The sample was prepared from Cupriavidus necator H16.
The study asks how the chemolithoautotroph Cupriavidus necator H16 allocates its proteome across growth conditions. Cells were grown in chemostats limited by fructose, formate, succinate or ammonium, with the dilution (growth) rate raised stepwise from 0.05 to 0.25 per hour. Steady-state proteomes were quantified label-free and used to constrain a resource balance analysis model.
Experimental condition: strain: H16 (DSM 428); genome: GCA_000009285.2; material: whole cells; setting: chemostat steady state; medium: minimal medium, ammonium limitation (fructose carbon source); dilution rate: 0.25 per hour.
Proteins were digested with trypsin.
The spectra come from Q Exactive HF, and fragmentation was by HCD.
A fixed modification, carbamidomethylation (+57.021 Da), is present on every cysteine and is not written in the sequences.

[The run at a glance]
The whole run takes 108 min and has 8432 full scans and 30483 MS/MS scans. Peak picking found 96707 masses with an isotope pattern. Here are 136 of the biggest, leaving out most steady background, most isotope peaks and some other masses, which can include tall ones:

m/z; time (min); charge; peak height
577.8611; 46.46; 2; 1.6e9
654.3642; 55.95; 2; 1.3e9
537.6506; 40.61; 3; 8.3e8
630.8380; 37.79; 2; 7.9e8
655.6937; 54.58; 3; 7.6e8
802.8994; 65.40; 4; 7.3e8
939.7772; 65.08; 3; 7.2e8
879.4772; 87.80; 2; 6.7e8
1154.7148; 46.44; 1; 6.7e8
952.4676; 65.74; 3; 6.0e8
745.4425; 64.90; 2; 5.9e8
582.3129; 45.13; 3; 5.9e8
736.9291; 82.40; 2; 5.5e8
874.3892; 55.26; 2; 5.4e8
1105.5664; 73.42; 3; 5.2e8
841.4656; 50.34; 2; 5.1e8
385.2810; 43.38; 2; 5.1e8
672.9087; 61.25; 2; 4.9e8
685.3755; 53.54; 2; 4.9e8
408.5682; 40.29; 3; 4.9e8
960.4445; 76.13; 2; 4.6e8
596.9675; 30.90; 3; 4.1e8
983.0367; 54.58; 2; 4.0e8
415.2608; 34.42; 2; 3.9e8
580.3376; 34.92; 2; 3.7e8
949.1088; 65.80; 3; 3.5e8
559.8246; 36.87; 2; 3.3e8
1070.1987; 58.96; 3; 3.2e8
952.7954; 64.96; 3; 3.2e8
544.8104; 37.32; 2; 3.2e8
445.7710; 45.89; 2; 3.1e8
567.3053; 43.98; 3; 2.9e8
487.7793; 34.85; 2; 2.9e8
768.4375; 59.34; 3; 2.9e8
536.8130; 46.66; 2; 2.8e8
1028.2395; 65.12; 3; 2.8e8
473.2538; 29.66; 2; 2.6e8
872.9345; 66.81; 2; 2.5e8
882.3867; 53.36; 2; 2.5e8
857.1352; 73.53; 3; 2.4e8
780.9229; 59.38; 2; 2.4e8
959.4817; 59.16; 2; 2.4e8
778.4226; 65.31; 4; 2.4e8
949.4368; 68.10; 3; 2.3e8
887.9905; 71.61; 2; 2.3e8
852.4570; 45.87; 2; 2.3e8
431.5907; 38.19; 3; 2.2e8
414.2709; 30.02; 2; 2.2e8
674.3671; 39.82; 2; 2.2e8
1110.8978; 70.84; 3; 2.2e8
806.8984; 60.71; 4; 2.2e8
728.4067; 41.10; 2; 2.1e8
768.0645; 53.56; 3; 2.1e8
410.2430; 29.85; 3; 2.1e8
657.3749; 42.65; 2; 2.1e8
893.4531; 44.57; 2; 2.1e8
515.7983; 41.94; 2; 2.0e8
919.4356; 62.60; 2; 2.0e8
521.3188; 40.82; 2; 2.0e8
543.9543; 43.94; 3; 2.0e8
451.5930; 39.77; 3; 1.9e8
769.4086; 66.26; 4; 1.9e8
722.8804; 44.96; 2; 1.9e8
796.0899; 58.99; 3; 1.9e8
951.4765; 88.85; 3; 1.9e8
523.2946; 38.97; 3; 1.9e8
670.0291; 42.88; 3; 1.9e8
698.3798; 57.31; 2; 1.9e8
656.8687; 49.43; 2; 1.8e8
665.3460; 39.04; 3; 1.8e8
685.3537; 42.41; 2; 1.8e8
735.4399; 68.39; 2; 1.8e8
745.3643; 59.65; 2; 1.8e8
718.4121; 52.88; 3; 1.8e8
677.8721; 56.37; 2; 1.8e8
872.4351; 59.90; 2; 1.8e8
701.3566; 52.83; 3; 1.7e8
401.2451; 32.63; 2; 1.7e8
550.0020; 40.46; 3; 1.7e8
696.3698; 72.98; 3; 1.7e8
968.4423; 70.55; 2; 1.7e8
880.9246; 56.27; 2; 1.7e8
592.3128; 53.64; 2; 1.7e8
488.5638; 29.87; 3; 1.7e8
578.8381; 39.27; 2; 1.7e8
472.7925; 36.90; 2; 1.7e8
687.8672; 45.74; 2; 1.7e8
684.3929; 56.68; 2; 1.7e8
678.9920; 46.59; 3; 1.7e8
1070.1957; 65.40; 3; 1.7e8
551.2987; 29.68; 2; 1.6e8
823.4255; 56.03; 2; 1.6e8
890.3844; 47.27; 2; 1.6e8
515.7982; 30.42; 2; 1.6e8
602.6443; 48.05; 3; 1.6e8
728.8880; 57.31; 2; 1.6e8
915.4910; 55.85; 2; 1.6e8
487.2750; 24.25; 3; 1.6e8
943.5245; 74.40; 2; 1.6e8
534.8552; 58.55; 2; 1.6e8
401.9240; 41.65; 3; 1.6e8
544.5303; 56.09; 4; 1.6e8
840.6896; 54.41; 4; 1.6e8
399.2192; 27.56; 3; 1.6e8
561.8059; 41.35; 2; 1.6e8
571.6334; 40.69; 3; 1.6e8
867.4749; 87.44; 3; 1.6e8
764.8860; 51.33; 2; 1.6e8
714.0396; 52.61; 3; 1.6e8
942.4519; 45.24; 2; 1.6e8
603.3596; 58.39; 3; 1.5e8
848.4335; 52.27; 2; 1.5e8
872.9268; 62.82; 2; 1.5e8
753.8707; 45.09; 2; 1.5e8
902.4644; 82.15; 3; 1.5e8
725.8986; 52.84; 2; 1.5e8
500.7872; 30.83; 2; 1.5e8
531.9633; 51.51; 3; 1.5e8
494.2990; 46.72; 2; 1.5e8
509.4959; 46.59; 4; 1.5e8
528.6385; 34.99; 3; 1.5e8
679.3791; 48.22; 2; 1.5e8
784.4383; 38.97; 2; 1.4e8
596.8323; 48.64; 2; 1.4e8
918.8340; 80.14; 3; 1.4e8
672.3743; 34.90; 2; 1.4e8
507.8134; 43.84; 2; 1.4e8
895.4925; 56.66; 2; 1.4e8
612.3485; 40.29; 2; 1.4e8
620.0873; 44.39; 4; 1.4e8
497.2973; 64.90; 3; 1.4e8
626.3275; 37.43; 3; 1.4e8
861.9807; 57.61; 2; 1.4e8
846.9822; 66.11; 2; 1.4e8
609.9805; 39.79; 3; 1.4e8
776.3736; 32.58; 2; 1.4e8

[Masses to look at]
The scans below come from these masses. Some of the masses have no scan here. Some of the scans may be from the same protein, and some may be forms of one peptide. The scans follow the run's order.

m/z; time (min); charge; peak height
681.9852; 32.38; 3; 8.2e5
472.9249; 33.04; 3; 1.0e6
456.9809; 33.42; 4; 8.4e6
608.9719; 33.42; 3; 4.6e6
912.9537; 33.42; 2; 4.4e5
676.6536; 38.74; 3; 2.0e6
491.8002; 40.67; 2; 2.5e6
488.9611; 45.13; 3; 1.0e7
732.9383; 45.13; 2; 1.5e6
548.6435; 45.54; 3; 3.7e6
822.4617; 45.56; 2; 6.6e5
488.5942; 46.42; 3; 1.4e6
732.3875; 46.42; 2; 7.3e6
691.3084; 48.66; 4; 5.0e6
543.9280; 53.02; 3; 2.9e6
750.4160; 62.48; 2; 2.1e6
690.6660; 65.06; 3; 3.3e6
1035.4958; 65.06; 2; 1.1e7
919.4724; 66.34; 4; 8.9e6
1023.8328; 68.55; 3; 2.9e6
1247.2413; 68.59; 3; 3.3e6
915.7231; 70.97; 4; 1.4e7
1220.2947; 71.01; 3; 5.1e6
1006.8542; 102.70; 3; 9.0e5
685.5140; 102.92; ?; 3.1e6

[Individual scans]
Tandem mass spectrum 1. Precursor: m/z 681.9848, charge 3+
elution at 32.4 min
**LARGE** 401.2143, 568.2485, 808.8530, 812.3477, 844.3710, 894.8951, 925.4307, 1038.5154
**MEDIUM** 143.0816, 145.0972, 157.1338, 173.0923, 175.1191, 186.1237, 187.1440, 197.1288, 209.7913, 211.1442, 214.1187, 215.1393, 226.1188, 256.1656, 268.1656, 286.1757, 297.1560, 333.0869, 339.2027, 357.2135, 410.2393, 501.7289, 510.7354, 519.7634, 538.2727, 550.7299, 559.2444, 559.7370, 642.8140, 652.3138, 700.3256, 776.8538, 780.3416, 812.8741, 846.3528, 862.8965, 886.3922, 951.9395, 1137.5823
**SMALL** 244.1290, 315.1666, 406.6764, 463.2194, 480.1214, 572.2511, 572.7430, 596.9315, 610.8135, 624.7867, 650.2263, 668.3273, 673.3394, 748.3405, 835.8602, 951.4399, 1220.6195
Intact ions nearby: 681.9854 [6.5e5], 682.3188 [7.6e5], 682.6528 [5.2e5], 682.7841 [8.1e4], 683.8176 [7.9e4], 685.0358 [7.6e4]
Peptide matches:
1. AALTAGCDM(ox)VLICNHPER: high, 99%
From: Beta-hexosaminidase (nagZ, Q0K8N8)
Ion assignments:
mz,ion
143.0816,b2
145.0972,internal TA-CO
173.0923,internal TA
175.1191,y1
187.1440,internal LT-CO
197.1288,internal LT-H2O
215.1393,internal LT
256.1656,b3
268.1656,internal ALT-H2O
286.1757,internal ALT
333.0869,internal GCD
339.2027,b4-H2O
357.2135,b4
401.2143,y3
406.6764,y6^2
410.2393,b5-H2O
463.2194,y7^2
480.1214,internal GCDM(ox)
519.7634,y8^2
538.2727,y4
596.9315,y15^3
610.8135,y10-CH4SO^2
642.8140,y10^2
652.3138,y5
668.3273,y11-CH4SO^2
700.3256,y11^2
748.3405,y12-CH4SO^2
776.8538,y13-CH4SO^2
780.3416,y12^2
808.8530,y13^2
812.3477,y6
835.8602,y14-NH3^2
844.3710,y14^2
862.8965,y15-CH4SO^2
894.8951,y15^2
925.4307,y7
951.4399,y16^2
951.9395,y16^2 M+1
1038.5154,y8
1137.5823,y9
1220.6195,y10-CH4SO

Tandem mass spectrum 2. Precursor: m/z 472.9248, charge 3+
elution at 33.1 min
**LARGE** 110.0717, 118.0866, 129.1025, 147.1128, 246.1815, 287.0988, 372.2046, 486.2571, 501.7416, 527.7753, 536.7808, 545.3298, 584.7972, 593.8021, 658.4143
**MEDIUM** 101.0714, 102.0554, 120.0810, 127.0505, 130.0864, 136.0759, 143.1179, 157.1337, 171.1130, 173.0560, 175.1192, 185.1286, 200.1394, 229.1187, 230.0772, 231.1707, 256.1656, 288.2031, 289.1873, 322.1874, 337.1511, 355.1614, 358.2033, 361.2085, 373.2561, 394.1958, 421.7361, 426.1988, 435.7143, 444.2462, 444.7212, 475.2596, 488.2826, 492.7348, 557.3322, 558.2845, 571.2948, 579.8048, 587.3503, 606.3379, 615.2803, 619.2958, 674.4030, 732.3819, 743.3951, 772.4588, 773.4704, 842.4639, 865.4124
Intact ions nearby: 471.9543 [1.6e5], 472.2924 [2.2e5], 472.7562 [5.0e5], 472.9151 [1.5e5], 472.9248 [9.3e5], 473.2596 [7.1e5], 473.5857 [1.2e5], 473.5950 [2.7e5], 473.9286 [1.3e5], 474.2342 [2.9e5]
Peptide matches:
1. ALHGNIHVETNLV: high, 99%
From: Organic hydroperoxide resistance protein (H16_B1801, Q0K091)
Ion assignments:
mz,ion
102.0554,Imm-E
110.0717,Imm-H
118.0866,y1
157.1337,a2
185.1286,b2
231.1707,y2
322.1874,b3
372.2046,b7^2
421.7361,b8^2
486.2571,b9^2
527.7753,b10-H2O^2
536.7808,b10^2
584.7972,b11-H2O^2
593.8021,b11^2
606.3379,b6
743.3951,b7
842.4639,b8

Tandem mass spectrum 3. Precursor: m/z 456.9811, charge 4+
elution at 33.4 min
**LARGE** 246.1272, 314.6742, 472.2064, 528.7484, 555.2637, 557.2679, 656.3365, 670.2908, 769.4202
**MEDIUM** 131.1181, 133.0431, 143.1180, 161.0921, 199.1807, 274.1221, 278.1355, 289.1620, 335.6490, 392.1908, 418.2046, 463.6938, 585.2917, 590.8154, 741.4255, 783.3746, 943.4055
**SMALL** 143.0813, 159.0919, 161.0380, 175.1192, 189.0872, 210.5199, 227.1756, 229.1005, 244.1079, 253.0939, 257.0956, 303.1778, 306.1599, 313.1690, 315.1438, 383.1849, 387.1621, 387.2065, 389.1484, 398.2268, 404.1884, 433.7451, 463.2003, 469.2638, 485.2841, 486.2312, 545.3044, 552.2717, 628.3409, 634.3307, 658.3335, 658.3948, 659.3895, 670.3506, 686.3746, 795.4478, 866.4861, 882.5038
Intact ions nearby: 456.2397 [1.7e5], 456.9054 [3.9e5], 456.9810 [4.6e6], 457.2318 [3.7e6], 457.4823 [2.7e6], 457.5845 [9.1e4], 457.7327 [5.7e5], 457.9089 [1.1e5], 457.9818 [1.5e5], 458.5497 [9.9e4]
Peptide matches:
1. AVRDDVLICIDHEGGR: high, 99%
From: Beta-hexosaminidase (nagZ, Q0K8N8)
Ion assignments:
mz,ion
133.0431,Imm-C(cam)
143.1180,a2
175.1192,y1
199.1807,internal LI-CO
227.1756,internal LI
246.1272,internal IC-CO
253.0939,internal DH
274.1221,internal IC
278.1355,y5^2
289.1620,y3
315.1438,y8^3
335.6490,y6^2
383.1849,y7-H2O^2
387.1621,internal RDD
387.2065,internal LIC
389.1484,internal CID
392.1908,y7^2
418.2046,y4
463.2003,y8-H2O^2
463.6938,y8-NH3^2
472.2064,y8^2
486.2312,internal VRDD
528.7484,y9^2
552.2717,y14^3
555.2637,y5
557.2679,b5
585.2917,y10^2
628.3409,a6
656.3365,b6
670.2908,y6
741.4255,a7
769.4202,b7
783.3746,y7
882.5038,b8
943.4055,y8

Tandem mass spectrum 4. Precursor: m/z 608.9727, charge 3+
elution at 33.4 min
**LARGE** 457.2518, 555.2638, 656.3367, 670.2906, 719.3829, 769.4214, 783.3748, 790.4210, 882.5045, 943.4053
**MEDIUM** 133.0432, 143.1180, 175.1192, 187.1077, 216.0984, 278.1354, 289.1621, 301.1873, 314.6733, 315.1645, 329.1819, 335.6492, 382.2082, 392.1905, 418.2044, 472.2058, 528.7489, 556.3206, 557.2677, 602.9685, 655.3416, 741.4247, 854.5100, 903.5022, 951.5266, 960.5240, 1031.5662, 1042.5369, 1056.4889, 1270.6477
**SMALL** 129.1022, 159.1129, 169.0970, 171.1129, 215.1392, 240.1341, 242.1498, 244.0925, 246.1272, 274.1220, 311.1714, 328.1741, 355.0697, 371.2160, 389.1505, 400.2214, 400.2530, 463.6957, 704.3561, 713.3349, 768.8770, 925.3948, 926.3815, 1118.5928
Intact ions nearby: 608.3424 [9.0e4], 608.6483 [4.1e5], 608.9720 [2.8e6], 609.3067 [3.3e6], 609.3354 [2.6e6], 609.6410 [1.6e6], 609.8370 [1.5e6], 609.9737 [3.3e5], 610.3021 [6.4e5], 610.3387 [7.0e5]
The same neutral mass as scan 3, at another charge and at about the same time. Recurring here: scan 3's y5^2, y6, y6^2, y7, y7^2, y8, y8^2 and y9^2.
Peptide matches:
1. AVRDDVLICIDHEGGR: high, 99%
From: Beta-hexosaminidase (nagZ, Q0K8N8)
Ion assignments:
mz,ion
133.0432,Imm-C(cam)
143.1180,a2
171.1129,b2
175.1192,y1
244.0925,internal EGG
246.1272,internal IC-CO
274.1220,internal IC
278.1354,y5^2
289.1621,y3
335.6492,y6^2
389.1505,internal CID
392.1905,y7^2
418.2044,y4
463.6957,y8-NH3^2
472.2058,y8^2
528.7489,y9^2
555.2638,y5
557.2677,b5
602.9685,p-H2O^3
656.3367,b6
670.2906,y6
704.3561,b12^2
741.4247,a7
768.8770,b13^2
769.4214,b7
783.3748,y7
854.5100,a8
882.5045,b8
925.3948,y8-H2O
926.3815,y8-NH3
943.4053,y8
1042.5369,b9
1056.4889,y9
1270.6477,b11
Probably mixed in: VSAGLAYVPQGR (2+, m/z 609.34): b2 187.1077, b4 315.1645, y4 457.2518, y5 556.3206, y6 719.3829, y7 790.4210, y8 903.5022, y9 960.5240, y10 1031.5662, y11 1118.5928

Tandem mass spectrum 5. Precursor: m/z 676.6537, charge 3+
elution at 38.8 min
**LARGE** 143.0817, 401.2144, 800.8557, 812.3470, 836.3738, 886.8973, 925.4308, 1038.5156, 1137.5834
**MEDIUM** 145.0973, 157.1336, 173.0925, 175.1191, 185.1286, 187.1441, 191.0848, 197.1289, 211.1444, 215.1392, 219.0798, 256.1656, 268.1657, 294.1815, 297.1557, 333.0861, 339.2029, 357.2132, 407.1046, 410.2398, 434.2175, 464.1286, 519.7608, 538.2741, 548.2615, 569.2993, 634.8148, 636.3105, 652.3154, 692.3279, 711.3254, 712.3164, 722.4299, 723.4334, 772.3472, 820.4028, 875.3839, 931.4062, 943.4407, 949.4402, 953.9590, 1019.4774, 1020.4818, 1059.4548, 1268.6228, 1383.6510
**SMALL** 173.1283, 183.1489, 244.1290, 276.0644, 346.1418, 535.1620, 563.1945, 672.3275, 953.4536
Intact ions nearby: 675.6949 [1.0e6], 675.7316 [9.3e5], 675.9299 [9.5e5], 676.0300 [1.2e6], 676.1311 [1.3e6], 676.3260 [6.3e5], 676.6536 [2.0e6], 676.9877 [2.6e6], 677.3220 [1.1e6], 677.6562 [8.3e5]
Against scan 1, this peptide measures about 15.99 Da lighter. Recurring here: scan 1's y3, y4, y5, y6, y7, y8, y8^2 and y9. Moved by the same mass, divided by the ion's charge: that scan's y10^2 to 634.8148, y11^2 to 692.3279, y12^2 to 772.3472, y13^2 to 800.8557, y14^2 to 836.3738.
Peptide matches:
1. AALTAGCDMVLICNHPER: high, 99%
From: Beta-hexosaminidase (nagZ, Q0K8N8)
Ion assignments:
mz,ion
143.0817,b2
145.0973,internal TA-CO
173.0925,internal TA
175.1191,y1
187.1441,internal LT-CO
197.1289,internal LT-H2O
215.1392,internal LT
256.1656,b3
276.0644,internal CD
333.0861,internal GCD
339.2029,b4-H2O
346.1418,internal DMV
357.2132,b4
401.2144,y3
407.1046,internal CDM
410.2398,b5-H2O
464.1286,internal GCDM
519.7608,y8^2
538.2741,y4
569.2993,y9^2
634.8148,y10^2
652.3154,y5
692.3279,y11^2
772.3472,y12^2
800.8557,y13^2
812.3470,y6
836.3738,y14^2
886.8973,y15^2
925.4308,y7
943.4407,y16^2
1038.5156,y8
1137.5834,y9
1268.6228,y10
1383.6510,y11
Probably mixed in: LAGVDHM(ox)HTGTAVGKLEGDPLTVQGYYNVCR (5+, m/z 675.73): b2 185.1286, y3 434.2175, y4 548.2615, y5 711.3254, y7 931.4062

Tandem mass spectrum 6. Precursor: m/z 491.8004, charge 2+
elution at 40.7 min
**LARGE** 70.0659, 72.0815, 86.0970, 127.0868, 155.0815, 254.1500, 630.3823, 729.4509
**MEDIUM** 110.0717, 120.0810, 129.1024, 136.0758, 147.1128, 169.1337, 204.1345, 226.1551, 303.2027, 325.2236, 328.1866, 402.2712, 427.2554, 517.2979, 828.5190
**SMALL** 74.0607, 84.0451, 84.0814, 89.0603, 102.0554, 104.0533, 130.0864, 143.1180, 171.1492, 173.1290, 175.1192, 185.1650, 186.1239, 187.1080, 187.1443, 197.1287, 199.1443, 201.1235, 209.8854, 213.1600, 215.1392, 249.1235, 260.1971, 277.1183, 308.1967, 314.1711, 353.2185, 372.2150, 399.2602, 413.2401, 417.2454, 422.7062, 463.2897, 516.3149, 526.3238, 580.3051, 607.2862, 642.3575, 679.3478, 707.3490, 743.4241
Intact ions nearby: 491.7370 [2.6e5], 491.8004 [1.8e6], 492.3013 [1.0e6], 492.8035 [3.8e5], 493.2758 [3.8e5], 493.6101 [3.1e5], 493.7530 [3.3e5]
Peptide matches:
1. GPVVLDVVGK: high, 99%
From: Beta-hexosaminidase (nagZ, Q0K8N8)
Ion assignments:
mz,ion
70.0659,Imm-P
72.0815,Imm-V
84.0814,Imm-K-NH3
86.0970,Imm-L/I
127.0868,a2
129.1024,y1-H2O
130.0864,y1-NH3
147.1128,y1
155.0815,b2
169.1337,internal PV-CO
171.1492,internal VV-CO
185.1650,internal VL-CO
186.1239,y2-H2O
187.1080,y2-NH3
197.1287,internal PV
199.1443,internal VV
204.1345,y2
213.1600,internal VL
226.1551,a3
254.1500,b3
303.2027,y3
314.1711,internal DVV
325.2236,a4
328.1866,internal VLD
353.2185,b4
402.2712,y4
427.2554,internal VVLD
463.2897,y9^2
517.2979,y5
630.3823,y6
729.4509,y7
828.5190,y8

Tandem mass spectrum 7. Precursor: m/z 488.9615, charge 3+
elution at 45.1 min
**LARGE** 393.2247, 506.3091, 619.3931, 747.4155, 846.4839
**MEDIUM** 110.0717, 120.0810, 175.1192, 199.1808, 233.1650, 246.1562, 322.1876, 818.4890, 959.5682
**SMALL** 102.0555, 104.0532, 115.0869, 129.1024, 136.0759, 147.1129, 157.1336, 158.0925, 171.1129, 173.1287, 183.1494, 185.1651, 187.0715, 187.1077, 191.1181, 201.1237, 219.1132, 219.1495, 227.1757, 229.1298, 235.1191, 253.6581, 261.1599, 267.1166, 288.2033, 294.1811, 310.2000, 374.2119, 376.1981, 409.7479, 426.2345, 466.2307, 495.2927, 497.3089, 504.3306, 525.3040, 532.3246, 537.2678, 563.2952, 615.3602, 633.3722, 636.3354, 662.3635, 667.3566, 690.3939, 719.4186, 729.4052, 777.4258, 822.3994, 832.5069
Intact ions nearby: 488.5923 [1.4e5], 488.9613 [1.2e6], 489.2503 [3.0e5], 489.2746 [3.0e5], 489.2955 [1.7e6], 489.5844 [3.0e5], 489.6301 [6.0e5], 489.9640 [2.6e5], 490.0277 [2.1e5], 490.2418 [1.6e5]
Peptide matches:
1. IAHPLTGGVILFAR: high, 99%
From: Beta-hexosaminidase (nagZ, Q0K8N8)
Ion assignments:
mz,ion
110.0717,Imm-H
120.0810,Imm-F
157.1336,a2
158.0925,y1-NH3
175.1192,y1
191.1181,internal FA-CO
199.1808,internal IL-CO
219.1132,internal FA
227.1757,internal IL
229.1298,y2-NH3
233.1650,internal LF-CO
235.1191,internal HP
246.1562,y2
253.6581,y4^2
261.1599,internal LF
310.2000,y5^2
322.1876,b3
374.2119,b8^2
376.1981,y3-NH3
393.2247,y3
426.2345,internal PLTGG
504.3306,a5
506.3091,y4
525.3040,internal PLTGGV
532.3246,b5
615.3602,b6-H2O
619.3931,y5
633.3722,b6
690.3939,b7
719.4186,a8
729.4052,b8-H2O
747.4155,b8
818.4890,a9
832.5069,y8
846.4839,b9
959.5682,b10
Probably mixed in: LGATVAMGEVAGDFK (3+, m/z 489.25): y1 147.1129, b2 171.1129, y2 294.1811, y4 466.2307, y5 537.2678, y6 636.3354, y8 822.3994

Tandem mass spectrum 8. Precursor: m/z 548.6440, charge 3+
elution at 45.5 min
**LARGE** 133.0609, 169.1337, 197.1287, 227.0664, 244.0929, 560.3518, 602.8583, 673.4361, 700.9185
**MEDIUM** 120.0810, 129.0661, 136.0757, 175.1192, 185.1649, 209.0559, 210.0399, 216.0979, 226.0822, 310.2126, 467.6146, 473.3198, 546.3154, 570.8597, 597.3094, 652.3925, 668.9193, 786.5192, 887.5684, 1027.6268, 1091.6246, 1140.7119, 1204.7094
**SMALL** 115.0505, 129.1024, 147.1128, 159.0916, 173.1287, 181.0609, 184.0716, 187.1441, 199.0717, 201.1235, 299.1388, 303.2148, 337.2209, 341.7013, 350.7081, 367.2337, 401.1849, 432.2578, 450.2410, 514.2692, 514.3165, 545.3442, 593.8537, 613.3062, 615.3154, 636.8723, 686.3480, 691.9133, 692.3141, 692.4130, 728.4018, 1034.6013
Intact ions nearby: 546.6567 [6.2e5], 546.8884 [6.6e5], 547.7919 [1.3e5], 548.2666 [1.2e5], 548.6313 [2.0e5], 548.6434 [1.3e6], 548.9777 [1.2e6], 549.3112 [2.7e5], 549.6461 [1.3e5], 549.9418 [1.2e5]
Peptide matches:
1. DQPVIGM(ox)TILSGLRK: high, 99%
From: DUF2147 domain-containing protein (H16_A3181, Q0K6W5)
Ion assignments:
mz,ion
129.1024,y1-H2O
147.1128,y1
169.1337,internal PV-CO
173.1287,internal LS-CO
197.1287,internal PV
201.1235,internal LS
216.0979,a2
226.0822,b2-H2O
227.0664,b2-NH3
244.0929,b2
303.2148,y2
310.2126,internal PVI
337.2209,y6^2
367.2337,internal PVIG
467.6146,y13^3
473.3198,y4
514.2692,internal PVIGM(ox)
514.3165,y10-CH4SO^2
546.3154,y10^2
560.3518,y5
570.8597,y11-CH4SO^2
593.8537,y11-H2O^2
602.8583,y11^2
615.3154,internal PVIGM(ox)T
652.3925,y12^2
668.9193,y13-CH4SO^2
673.4361,y6
691.9133,y13-H2O^2
692.4130,y13-H2O^2 M+1
700.9185,y13^2
786.5192,y7
887.5684,y8
1027.6268,y10-CH4SO
1034.6013,y9
1091.6246,y10
1140.7119,y11-CH4SO
1204.7094,y11

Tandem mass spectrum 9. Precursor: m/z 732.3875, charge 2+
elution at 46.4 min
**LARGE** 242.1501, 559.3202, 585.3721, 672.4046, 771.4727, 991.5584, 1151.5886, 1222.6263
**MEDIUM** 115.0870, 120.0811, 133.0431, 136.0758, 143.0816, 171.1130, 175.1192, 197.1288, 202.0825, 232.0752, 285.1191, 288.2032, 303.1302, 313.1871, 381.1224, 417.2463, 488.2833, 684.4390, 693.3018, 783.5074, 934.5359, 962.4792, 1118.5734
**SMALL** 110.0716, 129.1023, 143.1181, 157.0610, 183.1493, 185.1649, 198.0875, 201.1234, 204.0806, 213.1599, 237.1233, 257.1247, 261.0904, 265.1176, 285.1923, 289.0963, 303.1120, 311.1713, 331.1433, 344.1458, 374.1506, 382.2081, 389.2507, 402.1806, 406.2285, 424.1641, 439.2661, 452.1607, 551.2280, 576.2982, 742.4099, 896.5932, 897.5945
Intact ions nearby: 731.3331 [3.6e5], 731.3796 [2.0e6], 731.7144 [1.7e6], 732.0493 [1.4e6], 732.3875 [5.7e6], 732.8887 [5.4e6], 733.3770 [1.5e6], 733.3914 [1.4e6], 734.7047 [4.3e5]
Peptide matches:
1. AAVACGYVLAAELR: high, 99%
From: Beta-hexosaminidase (nagZ, Q0K8N8)
Ion assignments:
mz,ion
115.0870,a2
133.0431,Imm-C(cam)
136.0758,Imm-Y
143.0816,b2
143.1181,internal AV-CO
171.1130,internal AV
175.1192,y1
185.1649,internal VL-CO
204.0806,internal AC-CO
213.1599,internal VL
232.0752,internal AC
242.1501,b3
285.1923,a4
288.2032,y2
289.0963,internal ACG
313.1871,b4
331.1433,internal VAC
381.1224,internal CGY
402.1806,internal AVAC
417.2463,y3
452.1607,internal ACGY
488.2833,y4
559.3202,y5
576.2982,y10^2
672.4046,y6
693.3018,b7
771.4727,y7
934.5359,y8
991.5584,y9
1151.5886,y10
1222.6263,y11

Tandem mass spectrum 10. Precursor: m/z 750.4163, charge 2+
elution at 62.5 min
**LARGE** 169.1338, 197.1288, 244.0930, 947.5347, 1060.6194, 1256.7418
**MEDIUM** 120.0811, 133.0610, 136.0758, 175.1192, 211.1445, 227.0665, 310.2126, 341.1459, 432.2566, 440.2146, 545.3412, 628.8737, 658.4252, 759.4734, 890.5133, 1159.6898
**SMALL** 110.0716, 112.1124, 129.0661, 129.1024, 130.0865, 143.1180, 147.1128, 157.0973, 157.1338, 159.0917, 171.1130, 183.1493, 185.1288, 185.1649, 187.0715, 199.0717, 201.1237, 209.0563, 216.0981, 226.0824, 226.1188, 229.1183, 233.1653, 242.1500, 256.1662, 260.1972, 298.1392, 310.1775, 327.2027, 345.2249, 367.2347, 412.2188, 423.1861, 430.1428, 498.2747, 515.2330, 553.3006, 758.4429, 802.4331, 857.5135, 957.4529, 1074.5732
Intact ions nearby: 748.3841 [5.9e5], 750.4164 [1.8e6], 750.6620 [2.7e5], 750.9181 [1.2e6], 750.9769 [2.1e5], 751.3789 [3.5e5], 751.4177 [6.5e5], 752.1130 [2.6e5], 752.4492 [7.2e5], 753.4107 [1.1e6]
Compared with scan 8, this peptide measures about 144.09 Da lighter. Recurring here: scan 8's b2. Moved by the same mass, divided by the ion's charge: scan 8's y9 to 890.5133 (y8 here), y10 to 947.5347 (y9 here), y11 to 1060.6194 (y10 here), y13^2 to 628.8737 (y12^2 here).
Peptide matches:
1. DQPVIGMTILSGLR: high, 99%
From: DUF2147 domain-containing protein (H16_A3181, Q0K6W5)
Ion assignments:
mz,ion
143.1180,internal IG-CO
169.1338,internal PV-CO
171.1130,internal IG
175.1192,y1
197.1288,internal PV
201.1237,internal LS
216.0981,a2
226.0824,b2-H2O
226.1188,internal QP
227.0665,b2-NH3
244.0930,b2
310.2126,internal PVI
341.1459,b3
345.2249,y3
367.2347,internal PVIG
412.2188,a4
423.1861,b4-NH3
432.2566,y4
440.2146,b4
498.2747,internal PVIGM
545.3412,y5
553.3006,b5
628.8737,y12^2
658.4252,y6
759.4734,y7
890.5133,y8
947.5347,y9
1060.6194,y10
1159.6898,y11
1256.7418,y12

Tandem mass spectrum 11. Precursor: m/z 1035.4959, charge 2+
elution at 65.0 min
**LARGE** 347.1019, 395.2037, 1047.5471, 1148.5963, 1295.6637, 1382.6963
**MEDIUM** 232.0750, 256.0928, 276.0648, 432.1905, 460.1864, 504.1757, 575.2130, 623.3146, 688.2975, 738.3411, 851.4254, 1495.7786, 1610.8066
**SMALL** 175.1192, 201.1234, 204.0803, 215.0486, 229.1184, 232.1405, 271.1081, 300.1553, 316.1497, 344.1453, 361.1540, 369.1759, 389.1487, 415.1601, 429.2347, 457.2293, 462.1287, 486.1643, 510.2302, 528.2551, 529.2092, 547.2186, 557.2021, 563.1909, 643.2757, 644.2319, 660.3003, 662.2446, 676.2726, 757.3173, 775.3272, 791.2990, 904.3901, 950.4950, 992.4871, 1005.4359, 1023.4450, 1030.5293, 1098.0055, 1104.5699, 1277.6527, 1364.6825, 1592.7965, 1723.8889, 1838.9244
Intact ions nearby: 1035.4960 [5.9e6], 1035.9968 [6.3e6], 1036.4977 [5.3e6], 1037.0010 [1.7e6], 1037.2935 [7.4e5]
Peptide matches:
1. ACDIDLSFTPVLDLDYGR: high, 99%
From: Beta-hexosaminidase (nagZ, Q0K8N8)
Ion assignments:
mz,ion
175.1192,y1
201.1234,internal LS
204.0803,a2
229.1184,internal DI
232.0750,b2
232.1405,y2
276.0648,internal CD
316.1497,internal DLS
344.1453,internal DID
347.1019,b3
389.1487,internal CDI
395.2037,y3
429.2347,internal IDLS
432.1905,a4
457.2293,internal DIDL
460.1864,b4
504.1757,internal CDID
510.2302,y4
547.2186,a5
557.2021,b5-H2O
575.2130,b5
623.3146,y5
660.3003,a6
688.2975,b6
738.3411,y6
757.3173,b7-H2O
775.3272,b7
851.4254,y7
904.3901,b8-H2O
950.4950,y8
1005.4359,b9-H2O
1023.4450,b9
1030.5293,y9-NH3
1047.5471,y9
1148.5963,y10
1277.6527,y11-H2O
1295.6637,y11
1364.6825,y12-H2O
1382.6963,y12
1495.7786,y13
1592.7965,y14-H2O
1610.8066,y14
1723.8889,y15
1838.9244,y16

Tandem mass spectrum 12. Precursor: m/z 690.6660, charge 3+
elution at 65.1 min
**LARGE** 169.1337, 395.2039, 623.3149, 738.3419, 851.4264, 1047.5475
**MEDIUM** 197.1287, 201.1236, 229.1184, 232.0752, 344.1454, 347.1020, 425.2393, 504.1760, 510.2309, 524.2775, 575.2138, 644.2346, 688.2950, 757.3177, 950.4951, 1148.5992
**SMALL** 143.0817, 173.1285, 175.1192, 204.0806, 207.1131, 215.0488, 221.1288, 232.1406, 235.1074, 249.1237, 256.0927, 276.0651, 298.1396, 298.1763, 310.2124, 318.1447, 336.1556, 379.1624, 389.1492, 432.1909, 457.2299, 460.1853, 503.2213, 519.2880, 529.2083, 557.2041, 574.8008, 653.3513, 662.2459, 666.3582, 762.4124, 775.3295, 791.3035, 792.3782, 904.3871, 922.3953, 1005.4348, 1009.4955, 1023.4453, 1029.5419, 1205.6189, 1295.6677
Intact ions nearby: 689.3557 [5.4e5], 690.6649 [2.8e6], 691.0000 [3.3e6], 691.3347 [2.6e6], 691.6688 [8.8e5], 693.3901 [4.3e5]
Same neutral mass as scan 11, in a different charge state and at about the same time. The peaks in common include scan 11's y4, y5, y6, y7, y8, y9, y10 and y11.
Peptide matches:
1. ACDIDLSFTPVLDLDYGR: high, 99%
From: Beta-hexosaminidase (nagZ, Q0K8N8)
Ion assignments:
mz,ion
169.1337,internal PV-CO
173.1285,internal LS-CO
175.1192,y1
197.1287,internal PV
201.1236,internal LS
204.0806,a2
207.1131,internal SF-CO
221.1288,internal FT-CO
229.1184,internal DI
232.0752,b2
232.1406,y2
235.1074,internal SF
249.1237,internal FT
276.0651,internal CD
298.1763,internal TPV
310.2124,internal PVL
318.1447,internal SFT-H2O
336.1556,internal SFT
344.1454,internal DID
347.1020,b3
389.1492,internal CDI
395.2039,y3
425.2393,internal PVLD
432.1909,a4
457.2299,internal DIDL
460.1853,b4
504.1760,internal CDID
510.2309,y4
524.2775,y9^2
557.2041,b5-H2O
574.8008,y10^2
575.2138,b5
623.3149,y5
653.3513,internal PVLDLD
688.2950,b6
738.3419,y6
757.3177,b7-H2O
775.3295,b7
851.4264,y7
904.3871,b8-H2O
922.3953,b8
950.4951,y8
1005.4348,b9-H2O
1023.4453,b9
1029.5419,y9-H2O
1047.5475,y9
1148.5992,y10
1295.6677,y11

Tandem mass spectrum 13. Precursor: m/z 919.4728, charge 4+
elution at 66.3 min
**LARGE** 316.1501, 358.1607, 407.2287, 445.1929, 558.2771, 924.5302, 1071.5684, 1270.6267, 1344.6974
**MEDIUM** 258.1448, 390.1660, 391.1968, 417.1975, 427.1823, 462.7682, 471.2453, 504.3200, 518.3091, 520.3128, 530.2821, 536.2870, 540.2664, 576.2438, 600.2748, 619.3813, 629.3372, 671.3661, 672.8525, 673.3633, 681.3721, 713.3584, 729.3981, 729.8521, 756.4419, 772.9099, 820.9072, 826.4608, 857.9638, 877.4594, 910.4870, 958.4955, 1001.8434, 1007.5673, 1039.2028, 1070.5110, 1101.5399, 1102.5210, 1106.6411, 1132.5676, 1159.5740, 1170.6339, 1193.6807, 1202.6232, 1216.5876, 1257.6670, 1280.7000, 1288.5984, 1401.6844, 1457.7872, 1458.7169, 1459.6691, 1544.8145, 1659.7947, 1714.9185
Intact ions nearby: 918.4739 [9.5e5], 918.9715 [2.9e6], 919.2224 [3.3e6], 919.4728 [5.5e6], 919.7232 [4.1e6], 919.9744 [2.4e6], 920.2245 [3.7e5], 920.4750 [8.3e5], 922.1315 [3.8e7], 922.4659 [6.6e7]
Peptide matches:
1. SLDEILEQDARPYEWLGLSLSSVM(ox)PAHVIYPK with an M+2 precursor: high, 99%
From: Beta-hexosaminidase (nagZ, Q0K8N8)
Ion assignments:
mz,ion
258.1448,internal GLS
316.1501,b3
358.1607,internal LDE
390.1660,internal PYE
407.2287,y3
417.1975,a4
427.1823,b4-H2O
445.1929,b4
462.7682,y8^2
471.2453,internal LDEI
518.3091,internal PAHVI
520.3128,y4
530.2821,a5
536.2870,y9^2
540.2664,b5-H2O
558.2771,b5
576.2438,internal PYEW
619.3813,y5
629.3372,y11^2
671.3661,b6
672.8525,y12^2
681.3721,internal PAHVIY
729.3981,y13^2
756.4419,y6
772.9099,y14^2
857.9638,y16^2
877.4594,y23^3
924.5302,y8
958.4955,y25^3
1007.5673,y9-CH4SO
1039.2028,y27^3
1071.5684,y9
1106.6411,y10-CH4SO
1170.6339,y10
1257.6670,y11
1270.6267,b11
1280.7000,y12-CH4SO
1344.6974,y12
1457.7872,y13
1544.8145,y14
1659.7947,b14
1714.9185,y16

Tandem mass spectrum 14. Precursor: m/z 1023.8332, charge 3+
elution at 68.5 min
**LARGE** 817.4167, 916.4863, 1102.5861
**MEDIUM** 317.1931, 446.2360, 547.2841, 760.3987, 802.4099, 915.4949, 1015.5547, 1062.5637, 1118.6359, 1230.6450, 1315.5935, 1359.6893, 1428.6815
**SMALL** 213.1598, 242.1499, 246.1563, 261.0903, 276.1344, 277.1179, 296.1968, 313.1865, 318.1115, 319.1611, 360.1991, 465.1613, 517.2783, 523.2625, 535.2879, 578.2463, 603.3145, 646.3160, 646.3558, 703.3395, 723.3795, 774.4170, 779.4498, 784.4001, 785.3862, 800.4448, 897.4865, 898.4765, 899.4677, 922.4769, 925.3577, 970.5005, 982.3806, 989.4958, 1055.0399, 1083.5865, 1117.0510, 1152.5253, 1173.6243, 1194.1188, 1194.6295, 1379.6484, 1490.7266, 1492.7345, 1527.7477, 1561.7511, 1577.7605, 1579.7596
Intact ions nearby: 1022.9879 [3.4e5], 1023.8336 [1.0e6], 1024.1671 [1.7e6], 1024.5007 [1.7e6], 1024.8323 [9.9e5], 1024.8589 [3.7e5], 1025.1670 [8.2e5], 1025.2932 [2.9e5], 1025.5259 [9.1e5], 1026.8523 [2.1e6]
Peptide matches:
1. AQLGFEGVIFSDDLSMEGASVVGNVTEAAR: high, 99%
From: Beta-hexosaminidase (nagZ, Q0K8N8)
Ion assignments:
mz,ion
213.1598,internal VI
242.1499,internal QL
246.1563,y2
261.0903,internal ME
277.1179,internal FE
313.1865,b3
317.1931,y3
318.1115,internal MEG
446.2360,y4
465.1613,internal FSDD
517.2783,b5
547.2841,y5
646.3160,b6
646.3558,y6
703.3395,b7
760.3987,y7
774.4170,a8
784.4001,b8-H2O
785.3862,b8-NH3
802.4099,b8
817.4167,y8
897.4865,b9-H2O
898.4765,b9-NH3
899.4677,y9-NH3
915.4949,b9
916.4863,y9
1015.5547,y10
1062.5637,b10
1102.5861,y11
1173.6243,y12
1230.6450,y13
1359.6893,y14
1379.6484,b13
1490.7266,y15
1492.7345,b14
1561.7511,b15-H2O
1577.7605,y16
1579.7596,b15

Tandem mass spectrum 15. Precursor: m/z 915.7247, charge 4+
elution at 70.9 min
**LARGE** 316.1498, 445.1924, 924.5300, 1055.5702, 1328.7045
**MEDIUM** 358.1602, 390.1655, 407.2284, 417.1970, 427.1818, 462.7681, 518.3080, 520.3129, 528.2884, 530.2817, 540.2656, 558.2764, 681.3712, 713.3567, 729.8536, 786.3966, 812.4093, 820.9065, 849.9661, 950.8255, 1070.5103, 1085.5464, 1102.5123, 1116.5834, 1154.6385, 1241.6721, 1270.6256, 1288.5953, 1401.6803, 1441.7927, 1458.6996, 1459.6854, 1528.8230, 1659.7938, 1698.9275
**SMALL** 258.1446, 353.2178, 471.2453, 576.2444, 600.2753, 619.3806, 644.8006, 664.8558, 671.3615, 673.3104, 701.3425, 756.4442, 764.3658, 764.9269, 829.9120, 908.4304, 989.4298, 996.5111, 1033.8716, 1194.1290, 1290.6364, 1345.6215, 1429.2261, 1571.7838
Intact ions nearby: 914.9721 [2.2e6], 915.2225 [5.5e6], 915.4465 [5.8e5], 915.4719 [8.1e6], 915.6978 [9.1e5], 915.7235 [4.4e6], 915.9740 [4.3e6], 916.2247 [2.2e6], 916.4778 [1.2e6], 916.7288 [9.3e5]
Peptide matches:
1. SLDEILEQDARPYEWLGLSLSSVMPAHVIYPK with an M+3 precursor: high, 99%
From: Beta-hexosaminidase (nagZ, Q0K8N8)
Ion assignments:
mz,ion
258.1446,internal GLS
316.1498,b3
358.1602,internal LDE
390.1655,internal PYE
407.2284,y3
417.1970,a4
427.1818,b4-H2O
445.1924,b4
462.7681,y8^2
471.2453,internal LDEI
518.3080,internal PAHVI
520.3129,y4
528.2884,y9^2
530.2817,a5
540.2656,b5-H2O
558.2764,b5
576.2444,internal PYEW
619.3806,y5
664.8558,y12^2
671.3615,b6
681.3712,internal PAHVIY
756.4442,y6
849.9661,y16^2
924.5300,y8
1033.8716,y27^3
1055.5702,y9
1154.6385,y10
1194.1290,y21^2
1241.6721,y11
1270.6256,b11
1328.7045,y12
1429.2261,y25^2
1441.7927,y13
1528.8230,y14
1659.7938,b14
1698.9275,y16

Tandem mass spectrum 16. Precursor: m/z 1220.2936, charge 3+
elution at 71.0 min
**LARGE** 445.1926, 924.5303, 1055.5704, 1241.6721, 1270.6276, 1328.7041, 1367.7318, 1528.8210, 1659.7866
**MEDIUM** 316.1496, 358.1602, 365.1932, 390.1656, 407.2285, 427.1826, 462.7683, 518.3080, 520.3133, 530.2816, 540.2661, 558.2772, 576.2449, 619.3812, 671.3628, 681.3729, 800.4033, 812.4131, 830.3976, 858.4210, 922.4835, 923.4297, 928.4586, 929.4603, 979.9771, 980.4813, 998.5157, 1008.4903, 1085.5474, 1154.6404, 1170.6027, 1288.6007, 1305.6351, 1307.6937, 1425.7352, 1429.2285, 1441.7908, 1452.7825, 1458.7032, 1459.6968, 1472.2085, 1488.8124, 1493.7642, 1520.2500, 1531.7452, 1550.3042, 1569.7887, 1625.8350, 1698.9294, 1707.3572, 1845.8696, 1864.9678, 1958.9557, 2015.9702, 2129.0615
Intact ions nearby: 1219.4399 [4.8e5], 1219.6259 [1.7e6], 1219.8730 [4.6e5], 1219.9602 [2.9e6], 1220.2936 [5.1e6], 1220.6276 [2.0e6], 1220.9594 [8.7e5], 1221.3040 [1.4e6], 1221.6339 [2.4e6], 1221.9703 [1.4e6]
Peptide matches:
1. SLDEILEQDARPYEWLGLSLSSVMPAHVIYPK with an M+2 precursor: high, 99%
From: Beta-hexosaminidase (nagZ, Q0K8N8)
Ion assignments:
mz,ion
316.1496,b3
358.1602,internal LDE
390.1656,internal PYE
407.2285,y3
427.1826,b4-H2O
445.1926,b4
462.7683,y8^2
518.3080,internal PAHVI
520.3133,y4
530.2816,a5
540.2661,b5-H2O
558.2772,b5
576.2449,internal PYEW
619.3812,y5
671.3628,b6
681.3729,internal PAHVIY
800.4033,b7
830.3976,b14^2
923.4297,b15^2
924.5303,y8
928.4586,b8
929.4603,b8 M+1
979.9771,b16^2
980.4813,b16^2 M+1
1008.4903,b17^2
1055.5704,y9
1154.6404,y10
1241.6721,y11
1270.6276,b11
1307.6937,y23^2
1328.7041,y12
1429.2285,y25^2
1441.7908,y13
1493.7642,y26^2
1528.8210,y14
1550.3042,y27^2
1625.8350,b29^2
1659.7866,b14
1698.9294,y16
1707.3572,b30^2
1845.8696,b15
1958.9557,b16
2015.9702,b17
2129.0615,b18

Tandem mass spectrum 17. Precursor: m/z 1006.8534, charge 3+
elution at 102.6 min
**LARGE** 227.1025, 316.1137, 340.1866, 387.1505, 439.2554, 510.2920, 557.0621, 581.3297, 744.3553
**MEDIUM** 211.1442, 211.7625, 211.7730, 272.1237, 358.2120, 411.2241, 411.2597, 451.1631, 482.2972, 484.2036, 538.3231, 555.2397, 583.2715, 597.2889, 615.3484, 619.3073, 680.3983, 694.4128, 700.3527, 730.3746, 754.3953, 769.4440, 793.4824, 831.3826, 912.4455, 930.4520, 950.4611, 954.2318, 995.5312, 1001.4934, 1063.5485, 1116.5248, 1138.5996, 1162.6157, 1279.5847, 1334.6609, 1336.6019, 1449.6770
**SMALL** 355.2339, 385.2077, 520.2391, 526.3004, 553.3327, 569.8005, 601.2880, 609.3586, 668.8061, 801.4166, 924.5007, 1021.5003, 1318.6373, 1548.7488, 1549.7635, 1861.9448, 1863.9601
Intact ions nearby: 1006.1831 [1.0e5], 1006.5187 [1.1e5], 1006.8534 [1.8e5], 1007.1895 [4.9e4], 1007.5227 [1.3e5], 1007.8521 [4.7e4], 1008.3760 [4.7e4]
Peptide matches: unknown
Part of the spectrum fits: DAEAPIFSVADYGLVGDLNTVVPELVAALG (3+, m/z 1005.86): b3 316.1137, b4 387.1505, b5 484.2036, b6 597.2889, b7 744.3553, y8 769.4440, b8 831.3826, b9 930.4520, b10 1001.4934, b11 1116.5248, b12 1279.5847, b13 1336.6019, b15 1548.7488

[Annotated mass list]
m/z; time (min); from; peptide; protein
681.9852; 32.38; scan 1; AALTAGCDM(ox)VLICNHPER; nagZ
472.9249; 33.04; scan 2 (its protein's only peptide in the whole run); ALHGNIHVETNLV; Organic hydroperoxide resistance protein (Q0K091) (rests on one peptide)
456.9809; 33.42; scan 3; AVRDDVLICIDHEGGR; nagZ
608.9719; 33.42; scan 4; AVRDDVLICIDHEGGR; nagZ
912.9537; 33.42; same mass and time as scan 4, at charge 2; AVRDDVLICIDHEGGR; nagZ
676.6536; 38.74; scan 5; AALTAGCDMVLICNHPER; nagZ
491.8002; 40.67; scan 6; GPVVLDVVGK; nagZ
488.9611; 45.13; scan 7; IAHPLTGGVILFAR; nagZ
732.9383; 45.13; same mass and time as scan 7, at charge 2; IAHPLTGGVILFAR; nagZ
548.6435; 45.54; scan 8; DQPVIGM(ox)TILSGLRK; DUF2147 domain-containing protein (Q0K6W5)
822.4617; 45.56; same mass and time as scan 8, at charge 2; DQPVIGM(ox)TILSGLRK; DUF2147 domain-containing protein (Q0K6W5)
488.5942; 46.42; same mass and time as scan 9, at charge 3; AAVACGYVLAAELR; nagZ
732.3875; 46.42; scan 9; AAVACGYVLAAELR; nagZ
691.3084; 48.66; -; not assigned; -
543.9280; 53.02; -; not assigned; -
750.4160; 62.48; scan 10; DQPVIGMTILSGLR; DUF2147 domain-containing protein (Q0K6W5)
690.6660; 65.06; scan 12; ACDIDLSFTPVLDLDYGR; nagZ
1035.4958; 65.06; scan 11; ACDIDLSFTPVLDLDYGR; nagZ
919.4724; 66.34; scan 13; SLDEILEQDARPYEWLGLSLSSVM(ox)PAHVIYPK with an M+2 precursor; nagZ
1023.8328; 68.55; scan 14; AQLGFEGVIFSDDLSMEGASVVGNVTEAAR; nagZ
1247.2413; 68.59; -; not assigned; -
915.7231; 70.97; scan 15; SLDEILEQDARPYEWLGLSLSSVMPAHVIYPK with an M+3 precursor; nagZ
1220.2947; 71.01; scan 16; SLDEILEQDARPYEWLGLSLSSVMPAHVIYPK with an M+2 precursor; nagZ
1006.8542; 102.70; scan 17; not assigned; -
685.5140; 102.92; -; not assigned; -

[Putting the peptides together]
- Scans 1, 3, 4, 5, 6, 7, 9, 11, 12, 13, 14, 15 and 16: 8 peptides of Beta-hexosaminidase (nagZ, Q0K8N8). These scans cover residues 11-20, 30-43, 60-75, 107-138, 197-228 and 247-294 of its 349 residues.
- Scans 8 and 10: 2 peptides of DUF2147 domain-containing protein (H16_A3181, Q0K6W5). These scans cover residues 86-100 of its 154 residues.